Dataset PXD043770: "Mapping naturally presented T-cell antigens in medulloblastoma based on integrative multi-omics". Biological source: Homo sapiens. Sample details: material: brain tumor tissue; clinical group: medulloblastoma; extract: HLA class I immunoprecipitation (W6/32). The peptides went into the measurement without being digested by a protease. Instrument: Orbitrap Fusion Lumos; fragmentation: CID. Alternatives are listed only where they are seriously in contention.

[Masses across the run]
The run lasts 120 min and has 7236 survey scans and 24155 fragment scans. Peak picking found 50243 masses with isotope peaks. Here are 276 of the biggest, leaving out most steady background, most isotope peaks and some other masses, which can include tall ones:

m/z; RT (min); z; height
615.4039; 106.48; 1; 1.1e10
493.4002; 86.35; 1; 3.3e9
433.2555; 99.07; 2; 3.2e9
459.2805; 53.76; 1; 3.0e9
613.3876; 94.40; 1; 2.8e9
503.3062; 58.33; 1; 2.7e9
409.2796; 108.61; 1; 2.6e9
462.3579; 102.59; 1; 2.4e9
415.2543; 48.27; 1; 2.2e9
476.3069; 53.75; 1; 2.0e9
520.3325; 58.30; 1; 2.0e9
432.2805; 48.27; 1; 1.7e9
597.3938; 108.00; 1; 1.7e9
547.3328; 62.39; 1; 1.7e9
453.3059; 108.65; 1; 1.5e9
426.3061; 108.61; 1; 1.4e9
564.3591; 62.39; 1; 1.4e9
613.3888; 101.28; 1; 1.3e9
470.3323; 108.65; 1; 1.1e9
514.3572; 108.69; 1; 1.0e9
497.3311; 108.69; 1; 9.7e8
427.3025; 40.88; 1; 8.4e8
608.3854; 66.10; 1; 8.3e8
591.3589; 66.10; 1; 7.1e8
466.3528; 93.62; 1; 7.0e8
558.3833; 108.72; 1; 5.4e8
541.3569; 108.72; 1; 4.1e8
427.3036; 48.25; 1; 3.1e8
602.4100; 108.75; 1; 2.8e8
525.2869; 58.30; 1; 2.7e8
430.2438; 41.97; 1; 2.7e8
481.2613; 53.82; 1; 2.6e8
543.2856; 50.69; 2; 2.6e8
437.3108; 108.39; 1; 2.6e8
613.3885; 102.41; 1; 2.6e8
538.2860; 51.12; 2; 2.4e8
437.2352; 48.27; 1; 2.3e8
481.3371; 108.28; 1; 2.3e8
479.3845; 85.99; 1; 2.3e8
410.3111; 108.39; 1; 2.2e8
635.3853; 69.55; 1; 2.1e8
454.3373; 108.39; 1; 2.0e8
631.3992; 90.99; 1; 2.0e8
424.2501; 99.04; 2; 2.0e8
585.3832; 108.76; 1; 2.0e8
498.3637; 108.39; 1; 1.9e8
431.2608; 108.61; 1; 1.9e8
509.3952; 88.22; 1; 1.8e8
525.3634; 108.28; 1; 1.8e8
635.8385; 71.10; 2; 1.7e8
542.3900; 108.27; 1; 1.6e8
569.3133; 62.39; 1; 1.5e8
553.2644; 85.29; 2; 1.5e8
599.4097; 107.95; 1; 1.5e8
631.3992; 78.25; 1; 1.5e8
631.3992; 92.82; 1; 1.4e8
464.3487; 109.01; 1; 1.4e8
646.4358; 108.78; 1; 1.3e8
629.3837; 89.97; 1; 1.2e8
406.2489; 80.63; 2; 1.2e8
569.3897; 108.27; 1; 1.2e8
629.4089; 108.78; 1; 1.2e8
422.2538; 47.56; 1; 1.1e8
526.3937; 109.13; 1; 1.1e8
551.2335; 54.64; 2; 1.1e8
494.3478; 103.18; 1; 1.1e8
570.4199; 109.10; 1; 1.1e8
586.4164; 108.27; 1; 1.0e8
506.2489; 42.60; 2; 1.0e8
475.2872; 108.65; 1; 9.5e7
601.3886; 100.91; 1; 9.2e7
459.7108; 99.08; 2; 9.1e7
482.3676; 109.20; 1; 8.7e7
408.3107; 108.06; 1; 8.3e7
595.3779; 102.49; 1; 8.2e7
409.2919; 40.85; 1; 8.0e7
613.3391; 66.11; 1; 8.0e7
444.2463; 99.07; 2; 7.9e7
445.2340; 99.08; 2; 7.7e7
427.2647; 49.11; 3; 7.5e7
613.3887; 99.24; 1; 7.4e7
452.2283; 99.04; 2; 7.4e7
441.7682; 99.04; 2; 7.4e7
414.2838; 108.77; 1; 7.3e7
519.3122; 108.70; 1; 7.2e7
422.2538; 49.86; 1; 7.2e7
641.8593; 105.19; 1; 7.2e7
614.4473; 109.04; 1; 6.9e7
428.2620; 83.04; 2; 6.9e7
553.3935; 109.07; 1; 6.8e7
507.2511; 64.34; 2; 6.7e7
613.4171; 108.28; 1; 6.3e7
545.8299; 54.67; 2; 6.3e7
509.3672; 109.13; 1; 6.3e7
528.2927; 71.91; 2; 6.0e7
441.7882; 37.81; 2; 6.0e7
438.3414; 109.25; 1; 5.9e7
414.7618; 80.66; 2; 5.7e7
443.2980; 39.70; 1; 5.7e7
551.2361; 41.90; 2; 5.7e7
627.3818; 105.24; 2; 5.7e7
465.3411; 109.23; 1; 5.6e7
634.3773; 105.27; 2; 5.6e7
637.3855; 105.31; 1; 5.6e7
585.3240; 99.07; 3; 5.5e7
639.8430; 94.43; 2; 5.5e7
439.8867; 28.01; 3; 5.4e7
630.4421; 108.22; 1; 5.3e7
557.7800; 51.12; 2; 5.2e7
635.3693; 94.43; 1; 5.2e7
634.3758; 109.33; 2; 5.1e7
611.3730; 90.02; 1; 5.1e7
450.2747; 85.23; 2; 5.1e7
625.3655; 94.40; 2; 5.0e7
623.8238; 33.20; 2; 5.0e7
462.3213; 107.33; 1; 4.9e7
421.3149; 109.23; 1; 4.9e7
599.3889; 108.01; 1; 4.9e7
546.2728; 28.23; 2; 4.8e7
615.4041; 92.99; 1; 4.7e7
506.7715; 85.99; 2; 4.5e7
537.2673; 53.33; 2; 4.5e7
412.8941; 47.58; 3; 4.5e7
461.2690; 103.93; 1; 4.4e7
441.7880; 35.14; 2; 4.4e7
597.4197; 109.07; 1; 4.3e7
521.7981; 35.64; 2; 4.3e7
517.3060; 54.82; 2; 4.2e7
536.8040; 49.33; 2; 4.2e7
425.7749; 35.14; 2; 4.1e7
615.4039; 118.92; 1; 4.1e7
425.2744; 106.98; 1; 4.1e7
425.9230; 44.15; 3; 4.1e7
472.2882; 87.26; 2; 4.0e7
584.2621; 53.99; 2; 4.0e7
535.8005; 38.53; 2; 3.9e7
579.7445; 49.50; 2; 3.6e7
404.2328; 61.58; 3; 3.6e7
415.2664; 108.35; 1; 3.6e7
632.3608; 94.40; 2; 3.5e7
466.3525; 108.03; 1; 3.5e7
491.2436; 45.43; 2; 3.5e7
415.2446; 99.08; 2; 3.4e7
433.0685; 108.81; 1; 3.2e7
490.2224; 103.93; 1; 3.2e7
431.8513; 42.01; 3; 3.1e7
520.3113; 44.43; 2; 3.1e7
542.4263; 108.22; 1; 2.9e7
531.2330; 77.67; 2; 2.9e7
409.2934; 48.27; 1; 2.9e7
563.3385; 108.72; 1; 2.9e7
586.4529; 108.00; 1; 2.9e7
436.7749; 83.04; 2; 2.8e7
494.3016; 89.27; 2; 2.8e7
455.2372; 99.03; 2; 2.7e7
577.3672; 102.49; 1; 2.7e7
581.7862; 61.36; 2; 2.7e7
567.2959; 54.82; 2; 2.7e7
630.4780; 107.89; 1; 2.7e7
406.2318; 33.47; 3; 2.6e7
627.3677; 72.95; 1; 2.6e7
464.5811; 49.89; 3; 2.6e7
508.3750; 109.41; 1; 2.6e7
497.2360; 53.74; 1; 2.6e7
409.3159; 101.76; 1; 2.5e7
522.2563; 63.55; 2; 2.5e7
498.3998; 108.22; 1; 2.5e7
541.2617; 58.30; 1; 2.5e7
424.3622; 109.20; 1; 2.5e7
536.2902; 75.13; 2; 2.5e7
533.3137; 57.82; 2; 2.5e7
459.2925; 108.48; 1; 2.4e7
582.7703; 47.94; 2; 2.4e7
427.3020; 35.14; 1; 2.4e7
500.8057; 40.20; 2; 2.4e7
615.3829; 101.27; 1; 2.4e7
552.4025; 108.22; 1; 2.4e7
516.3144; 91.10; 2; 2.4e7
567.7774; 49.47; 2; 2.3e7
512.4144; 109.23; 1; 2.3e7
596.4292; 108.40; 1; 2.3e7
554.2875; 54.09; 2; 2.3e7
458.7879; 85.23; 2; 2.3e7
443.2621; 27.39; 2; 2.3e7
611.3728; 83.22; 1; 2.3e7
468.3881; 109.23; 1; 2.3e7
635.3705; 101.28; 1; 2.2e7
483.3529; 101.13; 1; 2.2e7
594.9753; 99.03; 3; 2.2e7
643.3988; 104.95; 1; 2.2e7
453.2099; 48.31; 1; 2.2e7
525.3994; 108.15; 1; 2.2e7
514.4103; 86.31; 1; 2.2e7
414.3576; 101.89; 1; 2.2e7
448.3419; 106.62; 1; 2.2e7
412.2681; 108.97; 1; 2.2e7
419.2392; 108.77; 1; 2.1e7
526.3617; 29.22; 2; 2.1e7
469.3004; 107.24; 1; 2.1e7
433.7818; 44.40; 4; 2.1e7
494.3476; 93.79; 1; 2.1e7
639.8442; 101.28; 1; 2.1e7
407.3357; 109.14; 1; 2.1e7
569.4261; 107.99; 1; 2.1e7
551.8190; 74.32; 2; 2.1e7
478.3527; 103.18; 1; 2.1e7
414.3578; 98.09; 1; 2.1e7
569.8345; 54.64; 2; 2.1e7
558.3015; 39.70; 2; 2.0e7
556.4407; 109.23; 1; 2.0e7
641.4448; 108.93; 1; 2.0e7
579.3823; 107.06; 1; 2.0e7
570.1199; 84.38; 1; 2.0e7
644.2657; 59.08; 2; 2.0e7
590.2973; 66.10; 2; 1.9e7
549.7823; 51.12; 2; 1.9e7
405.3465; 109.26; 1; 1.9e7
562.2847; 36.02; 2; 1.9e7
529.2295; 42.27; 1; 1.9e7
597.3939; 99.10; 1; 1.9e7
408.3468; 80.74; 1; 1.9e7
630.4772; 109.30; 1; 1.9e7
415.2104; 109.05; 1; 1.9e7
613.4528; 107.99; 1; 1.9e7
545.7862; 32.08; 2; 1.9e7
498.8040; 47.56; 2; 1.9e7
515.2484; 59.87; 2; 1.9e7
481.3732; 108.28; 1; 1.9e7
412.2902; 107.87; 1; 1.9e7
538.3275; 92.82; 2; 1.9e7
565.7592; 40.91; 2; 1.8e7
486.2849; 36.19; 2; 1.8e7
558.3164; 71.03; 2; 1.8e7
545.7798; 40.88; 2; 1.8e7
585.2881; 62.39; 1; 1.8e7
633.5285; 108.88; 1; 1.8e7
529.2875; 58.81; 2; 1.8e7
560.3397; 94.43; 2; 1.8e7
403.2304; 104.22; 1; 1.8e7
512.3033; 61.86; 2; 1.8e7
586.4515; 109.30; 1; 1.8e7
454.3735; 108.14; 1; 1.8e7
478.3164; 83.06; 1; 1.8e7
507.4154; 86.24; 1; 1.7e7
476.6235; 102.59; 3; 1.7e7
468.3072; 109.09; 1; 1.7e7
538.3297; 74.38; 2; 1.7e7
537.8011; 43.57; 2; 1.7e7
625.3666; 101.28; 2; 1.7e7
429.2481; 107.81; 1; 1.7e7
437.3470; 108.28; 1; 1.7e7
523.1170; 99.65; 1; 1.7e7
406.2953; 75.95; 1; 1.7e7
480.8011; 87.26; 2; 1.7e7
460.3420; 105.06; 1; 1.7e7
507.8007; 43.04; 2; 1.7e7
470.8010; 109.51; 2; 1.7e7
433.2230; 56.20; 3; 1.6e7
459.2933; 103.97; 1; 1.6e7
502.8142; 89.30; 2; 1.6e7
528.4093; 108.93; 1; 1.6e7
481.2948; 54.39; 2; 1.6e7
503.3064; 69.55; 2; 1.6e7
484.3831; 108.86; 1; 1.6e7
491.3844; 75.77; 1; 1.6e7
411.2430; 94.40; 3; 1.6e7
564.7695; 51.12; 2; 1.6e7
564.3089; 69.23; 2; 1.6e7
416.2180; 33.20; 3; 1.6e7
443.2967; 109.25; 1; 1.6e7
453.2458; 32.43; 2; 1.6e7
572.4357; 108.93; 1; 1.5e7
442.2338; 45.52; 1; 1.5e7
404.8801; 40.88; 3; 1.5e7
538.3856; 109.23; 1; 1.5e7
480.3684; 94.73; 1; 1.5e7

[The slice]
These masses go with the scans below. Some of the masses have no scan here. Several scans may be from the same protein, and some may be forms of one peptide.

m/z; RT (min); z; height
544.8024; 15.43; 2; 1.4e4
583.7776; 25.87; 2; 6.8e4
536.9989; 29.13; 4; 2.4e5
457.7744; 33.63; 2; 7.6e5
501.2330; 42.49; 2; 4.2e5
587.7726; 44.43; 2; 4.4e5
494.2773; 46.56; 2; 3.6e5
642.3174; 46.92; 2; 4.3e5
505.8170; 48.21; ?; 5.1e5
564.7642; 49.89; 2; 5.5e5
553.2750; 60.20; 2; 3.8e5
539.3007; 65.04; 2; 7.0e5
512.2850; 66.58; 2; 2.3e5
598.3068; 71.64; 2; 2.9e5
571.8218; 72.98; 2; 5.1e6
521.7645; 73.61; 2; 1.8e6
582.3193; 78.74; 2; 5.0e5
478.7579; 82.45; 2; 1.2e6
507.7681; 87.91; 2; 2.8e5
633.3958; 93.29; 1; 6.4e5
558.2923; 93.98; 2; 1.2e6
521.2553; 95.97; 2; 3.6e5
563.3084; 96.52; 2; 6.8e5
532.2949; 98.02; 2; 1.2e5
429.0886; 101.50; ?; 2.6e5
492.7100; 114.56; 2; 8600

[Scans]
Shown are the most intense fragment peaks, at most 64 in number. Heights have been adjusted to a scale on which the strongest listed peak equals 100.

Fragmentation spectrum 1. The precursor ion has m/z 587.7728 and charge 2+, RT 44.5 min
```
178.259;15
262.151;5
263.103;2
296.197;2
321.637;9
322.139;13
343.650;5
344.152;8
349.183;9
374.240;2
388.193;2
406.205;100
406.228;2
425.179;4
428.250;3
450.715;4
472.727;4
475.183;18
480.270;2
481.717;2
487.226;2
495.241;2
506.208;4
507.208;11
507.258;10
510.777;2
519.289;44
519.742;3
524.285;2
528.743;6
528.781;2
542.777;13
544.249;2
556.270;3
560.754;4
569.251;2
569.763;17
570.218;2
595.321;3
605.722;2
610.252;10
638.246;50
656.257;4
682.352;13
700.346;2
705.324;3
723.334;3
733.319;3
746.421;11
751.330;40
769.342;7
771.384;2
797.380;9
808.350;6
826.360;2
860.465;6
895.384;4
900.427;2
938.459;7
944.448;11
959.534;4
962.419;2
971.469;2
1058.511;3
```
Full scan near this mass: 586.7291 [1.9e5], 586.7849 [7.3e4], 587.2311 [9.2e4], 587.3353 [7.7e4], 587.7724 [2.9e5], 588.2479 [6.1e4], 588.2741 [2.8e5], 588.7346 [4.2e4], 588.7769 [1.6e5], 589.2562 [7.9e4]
Peak labels: y4 = 406.205, b5-H2O = 638.246, y5 = 519.289, b6-H2O = 751.330, b4-H2O = 475.183, y6 = 682.352, y8 = 944.448, y7 = 797.380, y3 = 349.183, b6 = 769.342, b7-H2O = 808.350, y2 = 262.151, b8-H2O = 895.384, y8(2+) = 472.727, b5 = 656.257, y4-H2O = 388.193, b7 = 826.360, internal FD = 263.103
Putative IDs:
* ETFDYIGSSR: 99%

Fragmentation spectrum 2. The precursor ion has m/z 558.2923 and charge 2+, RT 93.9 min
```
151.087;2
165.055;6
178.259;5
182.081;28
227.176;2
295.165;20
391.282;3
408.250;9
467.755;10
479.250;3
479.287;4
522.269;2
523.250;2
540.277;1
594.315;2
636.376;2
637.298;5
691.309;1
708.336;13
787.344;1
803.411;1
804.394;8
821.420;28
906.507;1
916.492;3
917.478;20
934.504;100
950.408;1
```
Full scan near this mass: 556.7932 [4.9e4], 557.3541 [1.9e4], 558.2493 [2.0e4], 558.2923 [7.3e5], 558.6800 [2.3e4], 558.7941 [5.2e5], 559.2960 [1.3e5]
Peak labels: b8 = 934.504, b7 = 821.420, y1 = 182.081, b8-NH3 = 917.478, y2 = 295.165, b6 = 708.336, y3 = 408.250, b7-NH3 = 804.394, b5 = 637.298, y4 = 479.287, b8-H2O = 916.492, internal LL = 227.176, b4 = 522.269, y5 = 594.315, b6-NH3 = 691.309, b7-H2O = 803.411, a8 = 906.507
Putative IDs:
* FLFNDALLY: 99%

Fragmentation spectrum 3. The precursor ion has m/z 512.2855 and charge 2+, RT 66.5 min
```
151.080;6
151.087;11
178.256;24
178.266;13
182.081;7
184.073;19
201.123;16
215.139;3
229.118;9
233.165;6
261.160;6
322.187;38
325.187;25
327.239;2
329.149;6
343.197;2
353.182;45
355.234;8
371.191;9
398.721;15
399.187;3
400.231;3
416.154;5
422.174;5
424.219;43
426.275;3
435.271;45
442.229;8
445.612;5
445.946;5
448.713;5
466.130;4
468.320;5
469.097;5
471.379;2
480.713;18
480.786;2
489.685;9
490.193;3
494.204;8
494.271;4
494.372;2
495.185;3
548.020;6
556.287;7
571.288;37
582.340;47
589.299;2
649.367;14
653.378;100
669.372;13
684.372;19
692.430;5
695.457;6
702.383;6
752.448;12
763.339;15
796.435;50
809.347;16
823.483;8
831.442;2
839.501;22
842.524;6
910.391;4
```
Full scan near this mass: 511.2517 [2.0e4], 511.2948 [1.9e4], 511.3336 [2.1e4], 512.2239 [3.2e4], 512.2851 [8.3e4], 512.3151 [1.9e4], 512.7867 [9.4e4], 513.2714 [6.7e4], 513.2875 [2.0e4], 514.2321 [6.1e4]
Peak labels: y5 = 653.378, y4 = 582.340, b4-H2O = 353.182, y3 = 435.271, b5-H2O = 424.219, y2 = 322.187, b6-H2O = 571.288, b7-H2O = 684.372, y6 = 752.448, b4 = 371.191, y7 = 823.483, b5 = 442.229, internal FL-CO = 233.165, internal FL = 261.160, b7 = 702.383, a4 = 343.197, b6 = 589.299, b8-H2O = 831.442
Putative IDs:
* EAAVAFLFR: 99%

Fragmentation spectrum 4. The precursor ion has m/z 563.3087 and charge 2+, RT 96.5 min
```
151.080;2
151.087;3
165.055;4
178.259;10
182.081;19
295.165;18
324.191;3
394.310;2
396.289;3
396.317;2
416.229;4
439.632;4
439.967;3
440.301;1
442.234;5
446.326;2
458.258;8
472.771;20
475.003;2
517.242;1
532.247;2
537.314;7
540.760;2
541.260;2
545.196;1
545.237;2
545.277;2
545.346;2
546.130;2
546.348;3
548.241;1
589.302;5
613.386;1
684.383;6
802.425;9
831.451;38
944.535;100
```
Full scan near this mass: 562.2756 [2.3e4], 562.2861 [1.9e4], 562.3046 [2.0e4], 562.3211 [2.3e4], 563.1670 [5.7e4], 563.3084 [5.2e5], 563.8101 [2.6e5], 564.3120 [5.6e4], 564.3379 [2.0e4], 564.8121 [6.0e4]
Peak labels: b8 = 944.535, b7 = 831.451, b8(2+) = 472.771, y1 = 182.081, y2 = 295.165, y6 = 802.425, y7(2+) = 458.258, b5 = 537.314, b6 = 684.383, y4 = 589.302, y3 = 442.234, b7(2+) = 416.229, b3 = 324.191
Putative IDs:
* (-17.03)-QVLGRFFLY: 99%

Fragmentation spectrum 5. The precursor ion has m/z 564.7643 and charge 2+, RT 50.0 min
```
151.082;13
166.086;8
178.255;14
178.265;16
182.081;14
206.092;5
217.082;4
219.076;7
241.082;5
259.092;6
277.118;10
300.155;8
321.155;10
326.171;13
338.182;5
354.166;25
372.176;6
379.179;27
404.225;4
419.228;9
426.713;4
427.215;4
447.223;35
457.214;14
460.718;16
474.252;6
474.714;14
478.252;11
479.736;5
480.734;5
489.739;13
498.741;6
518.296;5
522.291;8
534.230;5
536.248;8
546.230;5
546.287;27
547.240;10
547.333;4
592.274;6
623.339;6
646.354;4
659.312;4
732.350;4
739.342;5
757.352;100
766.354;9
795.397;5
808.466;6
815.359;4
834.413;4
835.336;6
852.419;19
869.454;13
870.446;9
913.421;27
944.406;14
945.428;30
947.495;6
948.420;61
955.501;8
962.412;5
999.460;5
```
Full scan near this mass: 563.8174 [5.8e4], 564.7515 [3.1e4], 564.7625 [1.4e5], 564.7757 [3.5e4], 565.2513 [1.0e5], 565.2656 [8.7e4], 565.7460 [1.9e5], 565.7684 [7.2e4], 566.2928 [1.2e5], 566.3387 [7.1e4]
Peak labels: y6 = 757.352, b8-H2O = 945.428, y6(2+) = 379.179, b3-H2O = 354.166, y7-H2O = 852.419, y2-H2O = 277.118, y1 = 166.086, b3 = 372.176, b2 = 259.092, internal PVHEE = 592.274, b2-H2O = 241.082, y6-H2O = 739.342, y7-H2O(2+)+i = 427.215, y7-H2O(2+) = 426.713
Putative IDs:
* EEIPVHEEF: 99%
Likely also present: SEFGNHYLY/2 at m/z 565.25, with y1 = 182.081, b2 = 217.082, y6 = 766.354, b7 = 835.336, y7 = 913.421, b8 = 948.420

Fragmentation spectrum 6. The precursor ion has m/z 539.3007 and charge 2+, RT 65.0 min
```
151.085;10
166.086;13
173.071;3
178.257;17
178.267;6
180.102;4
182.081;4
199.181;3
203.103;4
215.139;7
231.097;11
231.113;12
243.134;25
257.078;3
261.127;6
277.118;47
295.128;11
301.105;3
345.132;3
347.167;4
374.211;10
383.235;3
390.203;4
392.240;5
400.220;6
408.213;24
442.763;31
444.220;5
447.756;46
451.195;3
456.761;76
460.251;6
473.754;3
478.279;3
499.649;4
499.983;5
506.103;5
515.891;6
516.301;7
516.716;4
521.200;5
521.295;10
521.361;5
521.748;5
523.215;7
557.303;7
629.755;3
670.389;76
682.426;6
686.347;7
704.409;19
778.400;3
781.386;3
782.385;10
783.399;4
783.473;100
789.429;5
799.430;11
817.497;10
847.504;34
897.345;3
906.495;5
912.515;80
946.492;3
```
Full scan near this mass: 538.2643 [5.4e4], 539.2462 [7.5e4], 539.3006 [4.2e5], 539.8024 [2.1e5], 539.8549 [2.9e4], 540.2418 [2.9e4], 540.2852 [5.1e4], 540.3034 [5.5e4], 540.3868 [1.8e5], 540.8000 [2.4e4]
Peak labels: b7 = 783.473, b8 = 912.515, b8(2+) = 456.761, b6 = 670.389, y2-H2O = 277.118, b8-H2O(2+) = 447.756, y7 = 847.504, internal LE = 243.134, y3 = 408.213, y1 = 166.086, y2 = 295.128, b2 = 231.097, y4 = 521.295, b5 = 557.303, internal LE-CO = 215.139, b7(2+) = 392.240, b4 = 444.220, a2 = 203.103, y3-H2O = 390.203, b7-H2O(2+) = 383.235
Putative IDs:
* TEGRLILEF: 99%

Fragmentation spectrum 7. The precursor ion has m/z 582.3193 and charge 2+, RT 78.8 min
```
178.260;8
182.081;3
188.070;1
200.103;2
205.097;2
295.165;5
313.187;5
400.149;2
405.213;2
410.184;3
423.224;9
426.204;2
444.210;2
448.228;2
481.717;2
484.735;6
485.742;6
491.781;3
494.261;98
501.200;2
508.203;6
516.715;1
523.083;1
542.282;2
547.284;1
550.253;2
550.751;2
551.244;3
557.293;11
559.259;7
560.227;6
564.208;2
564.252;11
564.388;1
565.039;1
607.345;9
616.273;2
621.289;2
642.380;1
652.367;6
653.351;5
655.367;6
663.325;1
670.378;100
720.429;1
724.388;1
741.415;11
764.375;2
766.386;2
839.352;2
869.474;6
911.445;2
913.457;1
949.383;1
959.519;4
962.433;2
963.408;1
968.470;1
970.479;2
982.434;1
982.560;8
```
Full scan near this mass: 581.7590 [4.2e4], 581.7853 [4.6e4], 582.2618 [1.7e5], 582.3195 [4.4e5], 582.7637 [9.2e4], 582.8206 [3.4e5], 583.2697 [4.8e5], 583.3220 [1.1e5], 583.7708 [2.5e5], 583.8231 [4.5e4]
Peak labels: b6 = 670.378, y4 = 494.261, b7 = 741.415, b5 = 557.293, y3 = 423.224, y5 = 607.345, b9 = 982.560, b8 = 869.474, b6-H2O = 652.367, b6-NH3 = 653.351, internal LAQ = 313.187, y2 = 295.165, y1 = 182.081, y3-H2O = 405.213, b4 = 444.210, internal AQ = 200.103, b7-NH3 = 724.388, a6 = 642.380, y6 = 720.429
Putative IDs:
* INSELLAQLY: 99%

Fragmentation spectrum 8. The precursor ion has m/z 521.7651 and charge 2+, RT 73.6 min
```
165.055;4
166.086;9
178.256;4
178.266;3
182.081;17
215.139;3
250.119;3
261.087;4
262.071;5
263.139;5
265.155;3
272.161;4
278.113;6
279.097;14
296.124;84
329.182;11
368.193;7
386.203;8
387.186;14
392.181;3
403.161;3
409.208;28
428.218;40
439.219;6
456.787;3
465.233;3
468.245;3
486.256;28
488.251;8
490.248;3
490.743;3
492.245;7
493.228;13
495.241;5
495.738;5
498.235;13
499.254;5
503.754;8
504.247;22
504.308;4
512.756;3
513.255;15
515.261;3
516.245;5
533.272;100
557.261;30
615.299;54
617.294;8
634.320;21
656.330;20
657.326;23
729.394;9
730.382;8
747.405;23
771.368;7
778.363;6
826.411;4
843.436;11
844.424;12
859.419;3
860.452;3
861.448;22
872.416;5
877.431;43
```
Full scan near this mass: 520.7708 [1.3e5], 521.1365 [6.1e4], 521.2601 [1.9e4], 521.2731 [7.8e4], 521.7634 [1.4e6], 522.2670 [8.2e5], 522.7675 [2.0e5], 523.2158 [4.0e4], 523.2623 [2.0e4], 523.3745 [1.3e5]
Peak labels: b5 = 533.272, y2 = 296.124, y3 = 409.208, y5 = 657.326, b7 = 747.405, b8 = 861.448, b6 = 634.320, y1 = 182.081, p-NH3(2+) = 513.255, y2-NH3 = 279.097, y4-NH3 = 493.228, b8-NH3 = 844.424, b8-H2O = 843.436, internal LTN = 329.182, b7-H2O = 729.394, b6-NH3 = 617.294, b4 = 386.203, b7-NH3 = 730.382, b4-H2O = 368.193, y6 = 771.368, y4-H2O = 492.245, y2-H2O = 278.113, b5-NH3 = 516.245, y7 = 872.416, b3 = 272.161, internal LT = 215.139, b5-H2O = 515.261, y3-NH3 = 392.181, p-H2O(2+) = 512.756
Putative IDs:
* GLTNFTLNY: 99%
Likely also present: SEAVVEYVF/2 at m/z 521.76, with y1 = 166.086, y2 = 265.155, b4 = 387.186, y3 = 428.218, b5 = 486.256, y4 = 557.261, b6 = 615.299, y5 = 656.330, b7 = 778.363, b8 = 877.431

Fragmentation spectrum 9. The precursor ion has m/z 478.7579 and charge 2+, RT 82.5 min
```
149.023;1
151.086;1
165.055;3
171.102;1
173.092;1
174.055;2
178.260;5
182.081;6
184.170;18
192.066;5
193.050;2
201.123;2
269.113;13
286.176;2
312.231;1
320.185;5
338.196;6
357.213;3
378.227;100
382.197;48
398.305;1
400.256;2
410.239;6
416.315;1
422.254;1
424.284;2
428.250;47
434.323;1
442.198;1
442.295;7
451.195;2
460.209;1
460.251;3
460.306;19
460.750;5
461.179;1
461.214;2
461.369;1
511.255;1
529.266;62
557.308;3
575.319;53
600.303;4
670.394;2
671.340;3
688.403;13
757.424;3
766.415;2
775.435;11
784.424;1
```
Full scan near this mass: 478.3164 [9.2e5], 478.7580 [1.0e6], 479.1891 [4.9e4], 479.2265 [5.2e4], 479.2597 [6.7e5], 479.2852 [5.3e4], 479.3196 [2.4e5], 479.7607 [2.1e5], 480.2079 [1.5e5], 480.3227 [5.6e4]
Peak labels: y4 = 529.266, b6 = 575.319, y3 = 382.197, b5 = 428.250, y2 = 269.113, b7 = 688.403, b8 = 775.435, b5-H2O = 410.239, y1 = 182.081, y5 = 600.303, b8-H2O = 757.424, b6-H2O = 557.308, b4 = 357.213, y6 = 671.340, a5 = 400.256, y7-H2O = 766.415, internal LS = 201.123, b3 = 286.176, b7-H2O = 670.394, y7 = 784.424, y4-H2O = 511.255, b2 = 173.092
Putative IDs:
* TALAAFLSY: 99%

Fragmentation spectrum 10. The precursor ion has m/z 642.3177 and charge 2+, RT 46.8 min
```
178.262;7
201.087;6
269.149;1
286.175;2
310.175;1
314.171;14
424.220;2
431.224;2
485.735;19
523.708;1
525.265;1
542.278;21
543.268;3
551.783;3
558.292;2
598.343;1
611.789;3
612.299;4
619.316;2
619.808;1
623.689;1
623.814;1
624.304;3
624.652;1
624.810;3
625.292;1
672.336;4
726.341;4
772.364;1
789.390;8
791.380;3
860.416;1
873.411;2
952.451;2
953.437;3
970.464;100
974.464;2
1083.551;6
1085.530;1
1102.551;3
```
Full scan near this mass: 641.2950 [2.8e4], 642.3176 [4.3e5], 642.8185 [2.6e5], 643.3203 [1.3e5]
Peak labels: y8 = 970.464, y9(2+) = 542.278, y8(2+) = 485.735, b3 = 314.171, b2 = 201.087, y9 = 1083.551, b6 = 672.336, y6 = 726.341, y5 = 612.299, b10 = 1102.551, b10(2+) = 551.783, b10-NH3(2+) = 543.268, y8-NH3 = 953.437, internal STNK = 431.224, b9 = 974.464, y8-H2O = 952.451, b5 = 558.292, y7 = 873.411, a3 = 286.175, y3 = 424.220, y4 = 525.265, y2 = 310.175, b10-NH3 = 1085.530, b8 = 860.416
Putative IDs:
* AEIPFNSTNKY: 99%

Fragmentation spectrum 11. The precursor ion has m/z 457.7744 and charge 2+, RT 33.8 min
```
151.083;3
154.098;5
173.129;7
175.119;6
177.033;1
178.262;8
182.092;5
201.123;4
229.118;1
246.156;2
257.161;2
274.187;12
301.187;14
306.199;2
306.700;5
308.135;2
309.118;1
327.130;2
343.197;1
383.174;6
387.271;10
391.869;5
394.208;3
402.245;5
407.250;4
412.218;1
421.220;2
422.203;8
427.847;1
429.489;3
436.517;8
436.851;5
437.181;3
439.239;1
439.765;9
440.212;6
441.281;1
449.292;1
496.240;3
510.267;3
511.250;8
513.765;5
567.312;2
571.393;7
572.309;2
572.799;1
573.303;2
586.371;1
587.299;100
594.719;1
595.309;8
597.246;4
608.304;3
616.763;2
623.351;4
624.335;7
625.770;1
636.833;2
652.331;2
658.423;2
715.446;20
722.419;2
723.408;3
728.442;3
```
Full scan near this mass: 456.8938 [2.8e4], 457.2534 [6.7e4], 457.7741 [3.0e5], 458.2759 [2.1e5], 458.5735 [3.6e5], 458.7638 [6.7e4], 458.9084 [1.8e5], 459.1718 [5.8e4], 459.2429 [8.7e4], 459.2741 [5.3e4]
Peak labels: y2 = 274.187, y3 = 387.271, b6-NH3 = 511.250, b7-NH3 = 624.335, y1 = 175.119, b7-H2O = 623.351, y7 = 728.442, b8-NH3 = 723.408, b6-H2O = 510.267, y2-NH3 = 257.161, b8-H2O = 722.419, y5 = 586.371
Putative IDs:
* SVAAAQLVR: 90%
* QAGSIAIVR: 5%
More than one peptide fits the precursor and some of the fragments.

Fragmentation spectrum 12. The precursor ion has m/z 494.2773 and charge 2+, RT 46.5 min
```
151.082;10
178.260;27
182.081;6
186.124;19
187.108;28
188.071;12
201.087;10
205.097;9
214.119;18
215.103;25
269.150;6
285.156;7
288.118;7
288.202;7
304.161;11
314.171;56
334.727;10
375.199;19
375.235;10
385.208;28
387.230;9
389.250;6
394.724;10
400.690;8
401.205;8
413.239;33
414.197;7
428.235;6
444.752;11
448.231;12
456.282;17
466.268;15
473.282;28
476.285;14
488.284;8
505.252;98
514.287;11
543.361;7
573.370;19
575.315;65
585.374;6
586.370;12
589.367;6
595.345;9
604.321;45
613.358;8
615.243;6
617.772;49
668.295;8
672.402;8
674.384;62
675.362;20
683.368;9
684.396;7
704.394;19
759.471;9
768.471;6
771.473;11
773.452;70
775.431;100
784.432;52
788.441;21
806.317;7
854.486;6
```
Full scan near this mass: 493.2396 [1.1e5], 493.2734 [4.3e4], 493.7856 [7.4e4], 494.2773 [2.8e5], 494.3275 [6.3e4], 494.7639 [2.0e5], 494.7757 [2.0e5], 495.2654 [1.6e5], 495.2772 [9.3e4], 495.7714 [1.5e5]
Peak labels: y7 = 773.452, y5 = 575.315, y6 = 674.384, b3 = 314.171, b4 = 413.239, a2 = 187.108, b2 = 215.103, y3 = 375.199, y2 = 304.161, y7(2+) = 387.230, b6-H2O = 595.345, internal SLAE = 401.205, b6 = 613.358, y4 = 488.284, b7 = 684.396
Putative IDs:
* DVVVSLAER: 99%
Likely also present: AELAVGSRW/2 at m/z 494.76, with b2 = 201.087, y1 = 205.097, b4 = 385.208, y3 = 448.231, y4 = 505.252, y5 = 604.321, y6 = 675.362, b8 = 784.432, y7 = 788.441

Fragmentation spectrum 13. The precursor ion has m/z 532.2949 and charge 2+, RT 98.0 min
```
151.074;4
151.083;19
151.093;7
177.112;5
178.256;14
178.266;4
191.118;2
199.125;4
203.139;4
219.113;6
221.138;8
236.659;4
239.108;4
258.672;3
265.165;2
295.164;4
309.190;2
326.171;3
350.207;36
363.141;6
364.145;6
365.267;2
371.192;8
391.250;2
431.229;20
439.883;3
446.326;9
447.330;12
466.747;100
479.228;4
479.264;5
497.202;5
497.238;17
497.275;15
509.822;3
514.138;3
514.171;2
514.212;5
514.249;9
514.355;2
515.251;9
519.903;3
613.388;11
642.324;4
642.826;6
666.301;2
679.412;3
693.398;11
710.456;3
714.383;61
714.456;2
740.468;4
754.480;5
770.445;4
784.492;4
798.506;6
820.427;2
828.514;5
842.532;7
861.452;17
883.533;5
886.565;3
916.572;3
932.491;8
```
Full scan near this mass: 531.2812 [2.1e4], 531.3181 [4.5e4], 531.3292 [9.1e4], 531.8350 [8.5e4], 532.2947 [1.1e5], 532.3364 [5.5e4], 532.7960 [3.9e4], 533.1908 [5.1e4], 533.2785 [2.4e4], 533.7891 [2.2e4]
Peak labels: b6 = 714.383, y3 = 350.207, b7 = 861.452, y6 = 693.398, b8 = 932.491, b3 = 371.192, y2 = 203.139
Putative IDs:
* QEIPFVFAL: 99%

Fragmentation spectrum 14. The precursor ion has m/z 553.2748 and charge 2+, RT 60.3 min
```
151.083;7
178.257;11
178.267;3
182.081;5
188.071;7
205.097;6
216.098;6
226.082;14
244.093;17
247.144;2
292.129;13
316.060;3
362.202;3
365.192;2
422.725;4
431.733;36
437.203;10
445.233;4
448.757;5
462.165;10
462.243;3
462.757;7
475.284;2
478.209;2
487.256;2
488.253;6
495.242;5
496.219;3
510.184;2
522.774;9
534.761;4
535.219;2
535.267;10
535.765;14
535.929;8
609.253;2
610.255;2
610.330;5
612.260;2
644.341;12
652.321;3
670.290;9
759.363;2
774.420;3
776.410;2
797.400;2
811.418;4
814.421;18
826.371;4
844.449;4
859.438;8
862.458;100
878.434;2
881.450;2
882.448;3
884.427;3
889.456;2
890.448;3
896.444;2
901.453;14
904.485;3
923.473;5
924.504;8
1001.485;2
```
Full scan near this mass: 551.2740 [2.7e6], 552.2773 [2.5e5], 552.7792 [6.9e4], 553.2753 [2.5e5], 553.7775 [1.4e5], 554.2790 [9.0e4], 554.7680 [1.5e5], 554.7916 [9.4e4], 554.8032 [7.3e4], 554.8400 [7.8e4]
Peak labels: y7 = 862.458, y7(2+) = 431.733, b7 = 814.421, b2 = 244.093, b8 = 901.453, b2-H2O = 226.082, y2 = 292.129, b4-NH3 = 437.203, a2 = 216.098, y1 = 205.097, b5 = 610.330, y7-H2O = 844.449, y7-H2O(2+) = 422.725, b8-NH3 = 884.427, y4 = 496.219, y5 = 652.321, y4-H2O = 478.209, b7-NH3 = 797.400
Putative IDs:
* NEPLRGFSW: 99%

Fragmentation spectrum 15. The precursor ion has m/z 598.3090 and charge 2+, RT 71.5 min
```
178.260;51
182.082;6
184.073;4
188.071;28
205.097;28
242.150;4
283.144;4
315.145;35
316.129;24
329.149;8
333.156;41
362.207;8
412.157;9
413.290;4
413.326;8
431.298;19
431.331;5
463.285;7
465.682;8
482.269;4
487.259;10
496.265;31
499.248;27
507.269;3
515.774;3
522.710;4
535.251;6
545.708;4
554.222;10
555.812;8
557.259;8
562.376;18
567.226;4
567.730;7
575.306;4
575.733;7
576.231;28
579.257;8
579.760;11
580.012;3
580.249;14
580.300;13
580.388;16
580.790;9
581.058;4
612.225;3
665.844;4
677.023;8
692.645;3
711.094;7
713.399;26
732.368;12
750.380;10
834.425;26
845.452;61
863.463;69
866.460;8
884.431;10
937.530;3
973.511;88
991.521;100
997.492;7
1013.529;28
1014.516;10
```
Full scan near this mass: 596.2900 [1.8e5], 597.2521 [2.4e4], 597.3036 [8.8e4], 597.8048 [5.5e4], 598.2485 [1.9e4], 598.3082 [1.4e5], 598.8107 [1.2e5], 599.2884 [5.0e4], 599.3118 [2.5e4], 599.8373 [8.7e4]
Peak labels: b8 = 991.521, b8-H2O = 973.511, b7 = 863.463, b7-H2O = 845.452, y2 = 333.156, y2-H2O = 315.145, b8(2+) = 496.265, y1 = 205.097, y2-NH3 = 316.129, b6-H2O = 732.368, b6 = 750.380, b8-H2O(2+) = 487.259, internal LQ = 242.150, y7 = 937.530
Putative IDs:
* EELQHLLQW: 99%

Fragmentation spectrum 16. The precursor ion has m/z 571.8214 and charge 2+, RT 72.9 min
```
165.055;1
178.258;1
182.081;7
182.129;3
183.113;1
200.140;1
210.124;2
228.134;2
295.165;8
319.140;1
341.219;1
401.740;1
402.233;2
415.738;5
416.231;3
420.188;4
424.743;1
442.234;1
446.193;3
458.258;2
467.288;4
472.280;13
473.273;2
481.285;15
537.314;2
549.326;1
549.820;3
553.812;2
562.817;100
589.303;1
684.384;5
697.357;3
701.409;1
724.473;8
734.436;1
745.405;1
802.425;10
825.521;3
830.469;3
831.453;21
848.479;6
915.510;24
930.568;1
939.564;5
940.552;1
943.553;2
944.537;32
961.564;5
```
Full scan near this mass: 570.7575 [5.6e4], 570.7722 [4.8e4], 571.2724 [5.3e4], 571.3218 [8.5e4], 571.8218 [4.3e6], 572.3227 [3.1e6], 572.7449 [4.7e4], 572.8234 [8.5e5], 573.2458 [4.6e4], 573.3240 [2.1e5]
Against scan 4, the neutral mass is about 17.03 Da heavier. The peaks in common include scan 4's y1, y2, y3, y4, y6 and y7(2+). Shifted by that mass, divided by the ion's charge: that scan's b3 to 341.219, b6 to 701.409, b7 to 848.479, b7(2+) to 424.743, b8 to 961.564.
Peak labels: p-H2O(2+) = 562.817, b8-NH3 = 944.537, y7 = 915.510, b7-NH3 = 831.453, b8(2+) = 481.285, b8-H2O(2+) = 472.280, y6 = 802.425, y2 = 295.165, y1 = 182.081, b7 = 848.479, b8 = 961.564, b6-NH3 = 684.384, b7-H2O(2+) = 415.738, b7-H2O = 830.469, b7-NH3(2+) = 416.231, b8-H2O = 943.553, b5-NH3 = 537.314, b2 = 228.134, y7(2+) = 458.258, b2-H2O = 210.124, b3 = 341.219, a2 = 200.140, y4 = 589.303, b7(2+) = 424.743, y3 = 442.234, b6 = 701.409, y5 = 745.405
Putative IDs:
* QVLGRFFLY: 99%

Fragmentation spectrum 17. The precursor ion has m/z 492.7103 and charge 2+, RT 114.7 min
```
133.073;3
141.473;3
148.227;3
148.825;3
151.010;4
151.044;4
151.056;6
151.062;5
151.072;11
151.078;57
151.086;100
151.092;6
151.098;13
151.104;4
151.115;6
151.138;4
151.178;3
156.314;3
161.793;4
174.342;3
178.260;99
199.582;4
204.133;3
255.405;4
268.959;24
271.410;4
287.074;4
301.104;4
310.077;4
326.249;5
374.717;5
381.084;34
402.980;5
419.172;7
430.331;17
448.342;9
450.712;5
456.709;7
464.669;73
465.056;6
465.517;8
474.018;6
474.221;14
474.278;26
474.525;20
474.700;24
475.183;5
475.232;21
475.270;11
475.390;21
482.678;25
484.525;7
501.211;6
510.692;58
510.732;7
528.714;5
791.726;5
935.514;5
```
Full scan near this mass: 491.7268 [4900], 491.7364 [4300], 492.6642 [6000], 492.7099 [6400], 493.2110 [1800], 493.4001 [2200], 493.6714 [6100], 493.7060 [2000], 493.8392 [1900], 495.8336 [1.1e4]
Peak labels: nothing assigned
Putative IDs: unknown

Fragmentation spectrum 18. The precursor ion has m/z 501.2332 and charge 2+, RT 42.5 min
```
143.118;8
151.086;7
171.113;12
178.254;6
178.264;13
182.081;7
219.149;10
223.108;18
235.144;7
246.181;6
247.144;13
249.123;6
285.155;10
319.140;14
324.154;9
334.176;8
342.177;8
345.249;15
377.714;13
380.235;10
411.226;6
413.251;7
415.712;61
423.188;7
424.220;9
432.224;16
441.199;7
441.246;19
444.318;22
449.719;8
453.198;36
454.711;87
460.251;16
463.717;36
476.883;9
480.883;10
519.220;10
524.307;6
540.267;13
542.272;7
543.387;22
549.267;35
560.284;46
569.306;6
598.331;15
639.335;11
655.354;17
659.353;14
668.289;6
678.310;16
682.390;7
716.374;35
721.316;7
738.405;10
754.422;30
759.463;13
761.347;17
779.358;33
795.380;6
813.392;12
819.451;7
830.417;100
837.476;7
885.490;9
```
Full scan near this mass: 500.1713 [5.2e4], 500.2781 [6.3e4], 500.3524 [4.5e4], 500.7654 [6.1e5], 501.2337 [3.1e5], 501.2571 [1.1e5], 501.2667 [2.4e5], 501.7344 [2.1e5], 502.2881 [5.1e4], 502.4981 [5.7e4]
Peak labels: y4 = 453.198, b5 = 549.267, b7 = 779.358, y2 = 223.108, b7-H2O = 761.347, b6 = 678.310, y3 = 324.154, b3 = 334.176, y7-H2O = 721.316, a2 = 235.144, y6 = 668.289
Putative IDs:
* VYASQETFG: 99%
Likely also present: AVNGVQLHY/2 at m/z 500.76, with b2 = 171.113, y1 = 182.081, b3 = 285.155, y2 = 319.140, b4 = 342.177, y3 = 432.224, b5 = 441.246, y4 = 560.284, b6 = 569.306, y5 = 659.353, b7 = 682.390, y6 = 716.374, b8 = 819.451, y7 = 830.417

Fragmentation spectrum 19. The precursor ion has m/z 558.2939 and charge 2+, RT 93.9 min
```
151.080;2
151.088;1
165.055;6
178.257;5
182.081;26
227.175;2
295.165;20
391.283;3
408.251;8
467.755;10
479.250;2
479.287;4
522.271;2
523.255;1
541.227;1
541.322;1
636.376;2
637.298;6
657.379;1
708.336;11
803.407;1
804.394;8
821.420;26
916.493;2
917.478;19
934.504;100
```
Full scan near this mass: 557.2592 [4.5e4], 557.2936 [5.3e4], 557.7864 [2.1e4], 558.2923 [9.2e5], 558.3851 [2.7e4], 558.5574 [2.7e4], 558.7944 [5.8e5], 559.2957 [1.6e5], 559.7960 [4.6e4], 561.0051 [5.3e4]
Same precursor as scan 2 and at about the same time. Shared peaks include scan 2's b5, b6, b7, b8, y1, y2, y3 and y4.
Peak labels: b8 = 934.504, y1 = 182.081, b7 = 821.420, y2 = 295.165, b8-NH3 = 917.478, b6 = 708.336, y3 = 408.251, b7-NH3 = 804.394, b5 = 637.298, y4 = 479.287, b8-H2O = 916.493, b4 = 522.271, internal LL = 227.175, b7-H2O = 803.407
Putative IDs:
* FLFNDALLY: 99%

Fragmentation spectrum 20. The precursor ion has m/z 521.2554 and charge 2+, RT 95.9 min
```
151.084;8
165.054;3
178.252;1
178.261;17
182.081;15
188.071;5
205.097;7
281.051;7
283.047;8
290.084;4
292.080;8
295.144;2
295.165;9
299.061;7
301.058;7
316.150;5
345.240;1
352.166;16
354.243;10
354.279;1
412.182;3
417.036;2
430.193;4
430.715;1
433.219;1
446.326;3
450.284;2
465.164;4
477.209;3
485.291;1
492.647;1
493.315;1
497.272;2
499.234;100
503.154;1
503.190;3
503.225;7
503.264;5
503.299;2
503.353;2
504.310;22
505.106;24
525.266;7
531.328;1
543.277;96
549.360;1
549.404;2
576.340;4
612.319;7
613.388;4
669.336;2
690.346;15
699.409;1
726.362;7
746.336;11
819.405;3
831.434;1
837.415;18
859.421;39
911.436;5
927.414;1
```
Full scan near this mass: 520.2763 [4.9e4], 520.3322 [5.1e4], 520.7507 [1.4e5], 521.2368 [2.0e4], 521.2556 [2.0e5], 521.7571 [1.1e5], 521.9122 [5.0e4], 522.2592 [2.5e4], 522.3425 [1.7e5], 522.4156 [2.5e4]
Peak labels: y3 = 499.234, b6 = 543.277, b8 = 837.415, y2 = 352.166, b7 = 690.346, y6 = 726.362, y4 = 612.319, b6-H2O = 525.266, y1 = 205.097, b3 = 316.150, b5 = 430.193, b5-H2O = 412.182, b8-H2O = 819.405, y5 = 669.336, internal FF = 295.144
Putative IDs:
* SEVGGLFFW: 99%

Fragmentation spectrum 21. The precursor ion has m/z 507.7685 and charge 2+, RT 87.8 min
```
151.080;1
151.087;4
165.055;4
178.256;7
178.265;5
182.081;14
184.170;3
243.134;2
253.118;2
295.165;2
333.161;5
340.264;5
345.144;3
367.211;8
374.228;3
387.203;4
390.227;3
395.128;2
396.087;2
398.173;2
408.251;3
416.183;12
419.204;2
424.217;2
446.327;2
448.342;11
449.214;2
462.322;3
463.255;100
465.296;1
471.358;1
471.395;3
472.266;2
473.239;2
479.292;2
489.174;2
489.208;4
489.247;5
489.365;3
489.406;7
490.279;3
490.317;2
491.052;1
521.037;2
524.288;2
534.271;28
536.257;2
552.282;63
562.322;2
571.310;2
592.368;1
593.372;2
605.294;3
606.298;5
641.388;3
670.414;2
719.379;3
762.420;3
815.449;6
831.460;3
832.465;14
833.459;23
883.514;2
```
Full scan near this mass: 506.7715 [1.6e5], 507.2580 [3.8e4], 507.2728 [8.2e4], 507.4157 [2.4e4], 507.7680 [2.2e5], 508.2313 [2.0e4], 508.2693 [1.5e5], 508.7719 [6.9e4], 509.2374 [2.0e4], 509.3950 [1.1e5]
Peak labels: y4 = 463.255, b5 = 552.282, b5-H2O = 534.271, b8 = 833.459, y1 = 182.081, b8-H2O = 815.449, b7 = 762.420, y5 = 562.322, y2 = 253.118, a5 = 524.288
Putative IDs:
* FAFSVPLAY: 99%
Likely also present: SFGELALIY/2 at m/z 506.77, with y2 = 295.165, y3 = 408.251, y5 = 592.368, b6 = 605.294, b8 = 831.460

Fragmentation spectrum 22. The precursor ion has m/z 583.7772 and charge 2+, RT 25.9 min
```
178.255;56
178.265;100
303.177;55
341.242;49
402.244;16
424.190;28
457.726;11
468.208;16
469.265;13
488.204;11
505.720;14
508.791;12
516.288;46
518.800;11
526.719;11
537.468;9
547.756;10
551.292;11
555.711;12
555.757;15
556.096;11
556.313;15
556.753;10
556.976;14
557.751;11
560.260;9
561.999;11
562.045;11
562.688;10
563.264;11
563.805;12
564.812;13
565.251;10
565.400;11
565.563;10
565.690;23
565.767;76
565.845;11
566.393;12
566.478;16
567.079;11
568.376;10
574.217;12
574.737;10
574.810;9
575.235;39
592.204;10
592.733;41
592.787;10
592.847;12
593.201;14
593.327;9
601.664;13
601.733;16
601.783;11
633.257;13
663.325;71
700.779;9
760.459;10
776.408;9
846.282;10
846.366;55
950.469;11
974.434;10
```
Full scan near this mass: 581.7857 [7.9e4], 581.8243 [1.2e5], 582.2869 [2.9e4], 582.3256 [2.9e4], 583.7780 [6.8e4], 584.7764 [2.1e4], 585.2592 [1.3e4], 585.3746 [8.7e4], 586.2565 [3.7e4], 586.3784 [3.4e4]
Peak labels: y5 = 663.325, y2 = 303.177, b8-H2O = 846.366, y4 = 516.288, y3 = 402.244, b6-H2O = 633.257, y8 = 950.469, y6 = 776.408
Putative IDs:
* ESSSLM(+15.99)NVQR: 99%

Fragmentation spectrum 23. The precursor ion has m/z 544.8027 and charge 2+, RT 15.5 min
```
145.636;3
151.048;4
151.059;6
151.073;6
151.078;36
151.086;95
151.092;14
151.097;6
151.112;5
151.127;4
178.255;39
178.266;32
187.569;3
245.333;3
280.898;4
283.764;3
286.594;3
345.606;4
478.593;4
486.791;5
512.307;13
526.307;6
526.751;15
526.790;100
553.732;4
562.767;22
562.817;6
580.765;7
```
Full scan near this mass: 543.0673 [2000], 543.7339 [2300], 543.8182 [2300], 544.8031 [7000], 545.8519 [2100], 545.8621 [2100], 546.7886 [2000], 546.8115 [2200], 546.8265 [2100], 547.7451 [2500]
Peak labels: nothing assigned
Putative IDs: no confident match

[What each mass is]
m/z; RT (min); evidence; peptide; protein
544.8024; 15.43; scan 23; not assigned; -
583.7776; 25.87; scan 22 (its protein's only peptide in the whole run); ESSSLM(+15.99)NVQR; ERCC5 (rests on one peptide)
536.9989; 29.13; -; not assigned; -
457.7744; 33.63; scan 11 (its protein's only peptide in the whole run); SVAAAQLVR; TUT4 (rests on one peptide)
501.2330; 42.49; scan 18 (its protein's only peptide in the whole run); VYASQETFG; MAP1LC3A (or a close relative) (rests on one peptide)
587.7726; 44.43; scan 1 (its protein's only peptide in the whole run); ETFDYIGSSR; NCSTN (rests on one peptide)
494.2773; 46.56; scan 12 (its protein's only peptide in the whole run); DVVVSLAER; CDC16 (rests on one peptide)
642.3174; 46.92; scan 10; AEIPFNSTNKY; ATP1A2 (or a close relative)
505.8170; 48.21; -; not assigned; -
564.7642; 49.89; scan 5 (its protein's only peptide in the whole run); EEIPVHEEF; LDAH (rests on one peptide)
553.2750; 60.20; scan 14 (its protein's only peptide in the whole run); NEPLRGFSW; CLEC14A (rests on one peptide)
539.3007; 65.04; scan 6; TEGRLILEF; LDB2
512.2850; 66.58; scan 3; EAAVAFLFR; NUP93
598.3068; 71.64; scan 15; EELQHLLQW; PIGQ
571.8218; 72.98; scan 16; QVLGRFFLY; PIGQ
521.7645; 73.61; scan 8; GLTNFTLNY; LDB2
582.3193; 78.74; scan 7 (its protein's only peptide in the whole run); INSELLAQLY; DNM3 (rests on one peptide)
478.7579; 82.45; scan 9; TALAAFLSY; ATP1A2 (or a close relative)
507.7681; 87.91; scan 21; FAFSVPLAY; TCF25
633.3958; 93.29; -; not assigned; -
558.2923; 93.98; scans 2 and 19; FLFNDALLY; FGD6
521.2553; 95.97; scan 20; SEVGGLFFW; RCC2
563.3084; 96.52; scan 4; (-17.03)-QVLGRFFLY; PIGQ
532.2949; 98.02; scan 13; QEIPFVFAL; SECISBP2L
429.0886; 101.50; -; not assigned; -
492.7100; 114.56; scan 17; not assigned; -

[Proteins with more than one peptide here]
- Scans 4, 15 and 16: 2 peptides of Phosphatidylinositol N-acetylglucosaminyltransferase subunit Q (PIGQ, Q9BRB3). These scans cover residues 318-326 and 342-350 of its 760 residues.
- Scans 6 and 8: 2 peptides of LIM domain-binding protein 2 (LDB2, O43679). These scans cover residues 139-147 and 195-203 of its 373 residues.
- Scans 9 and 10: 2 peptides of Sodium/potassium-transporting ATPase subunit alpha-2 (ATP1A2, P50993). These scans cover residues 476-486 and 959-967 of its 1020 residues. Each could also come from a close relative.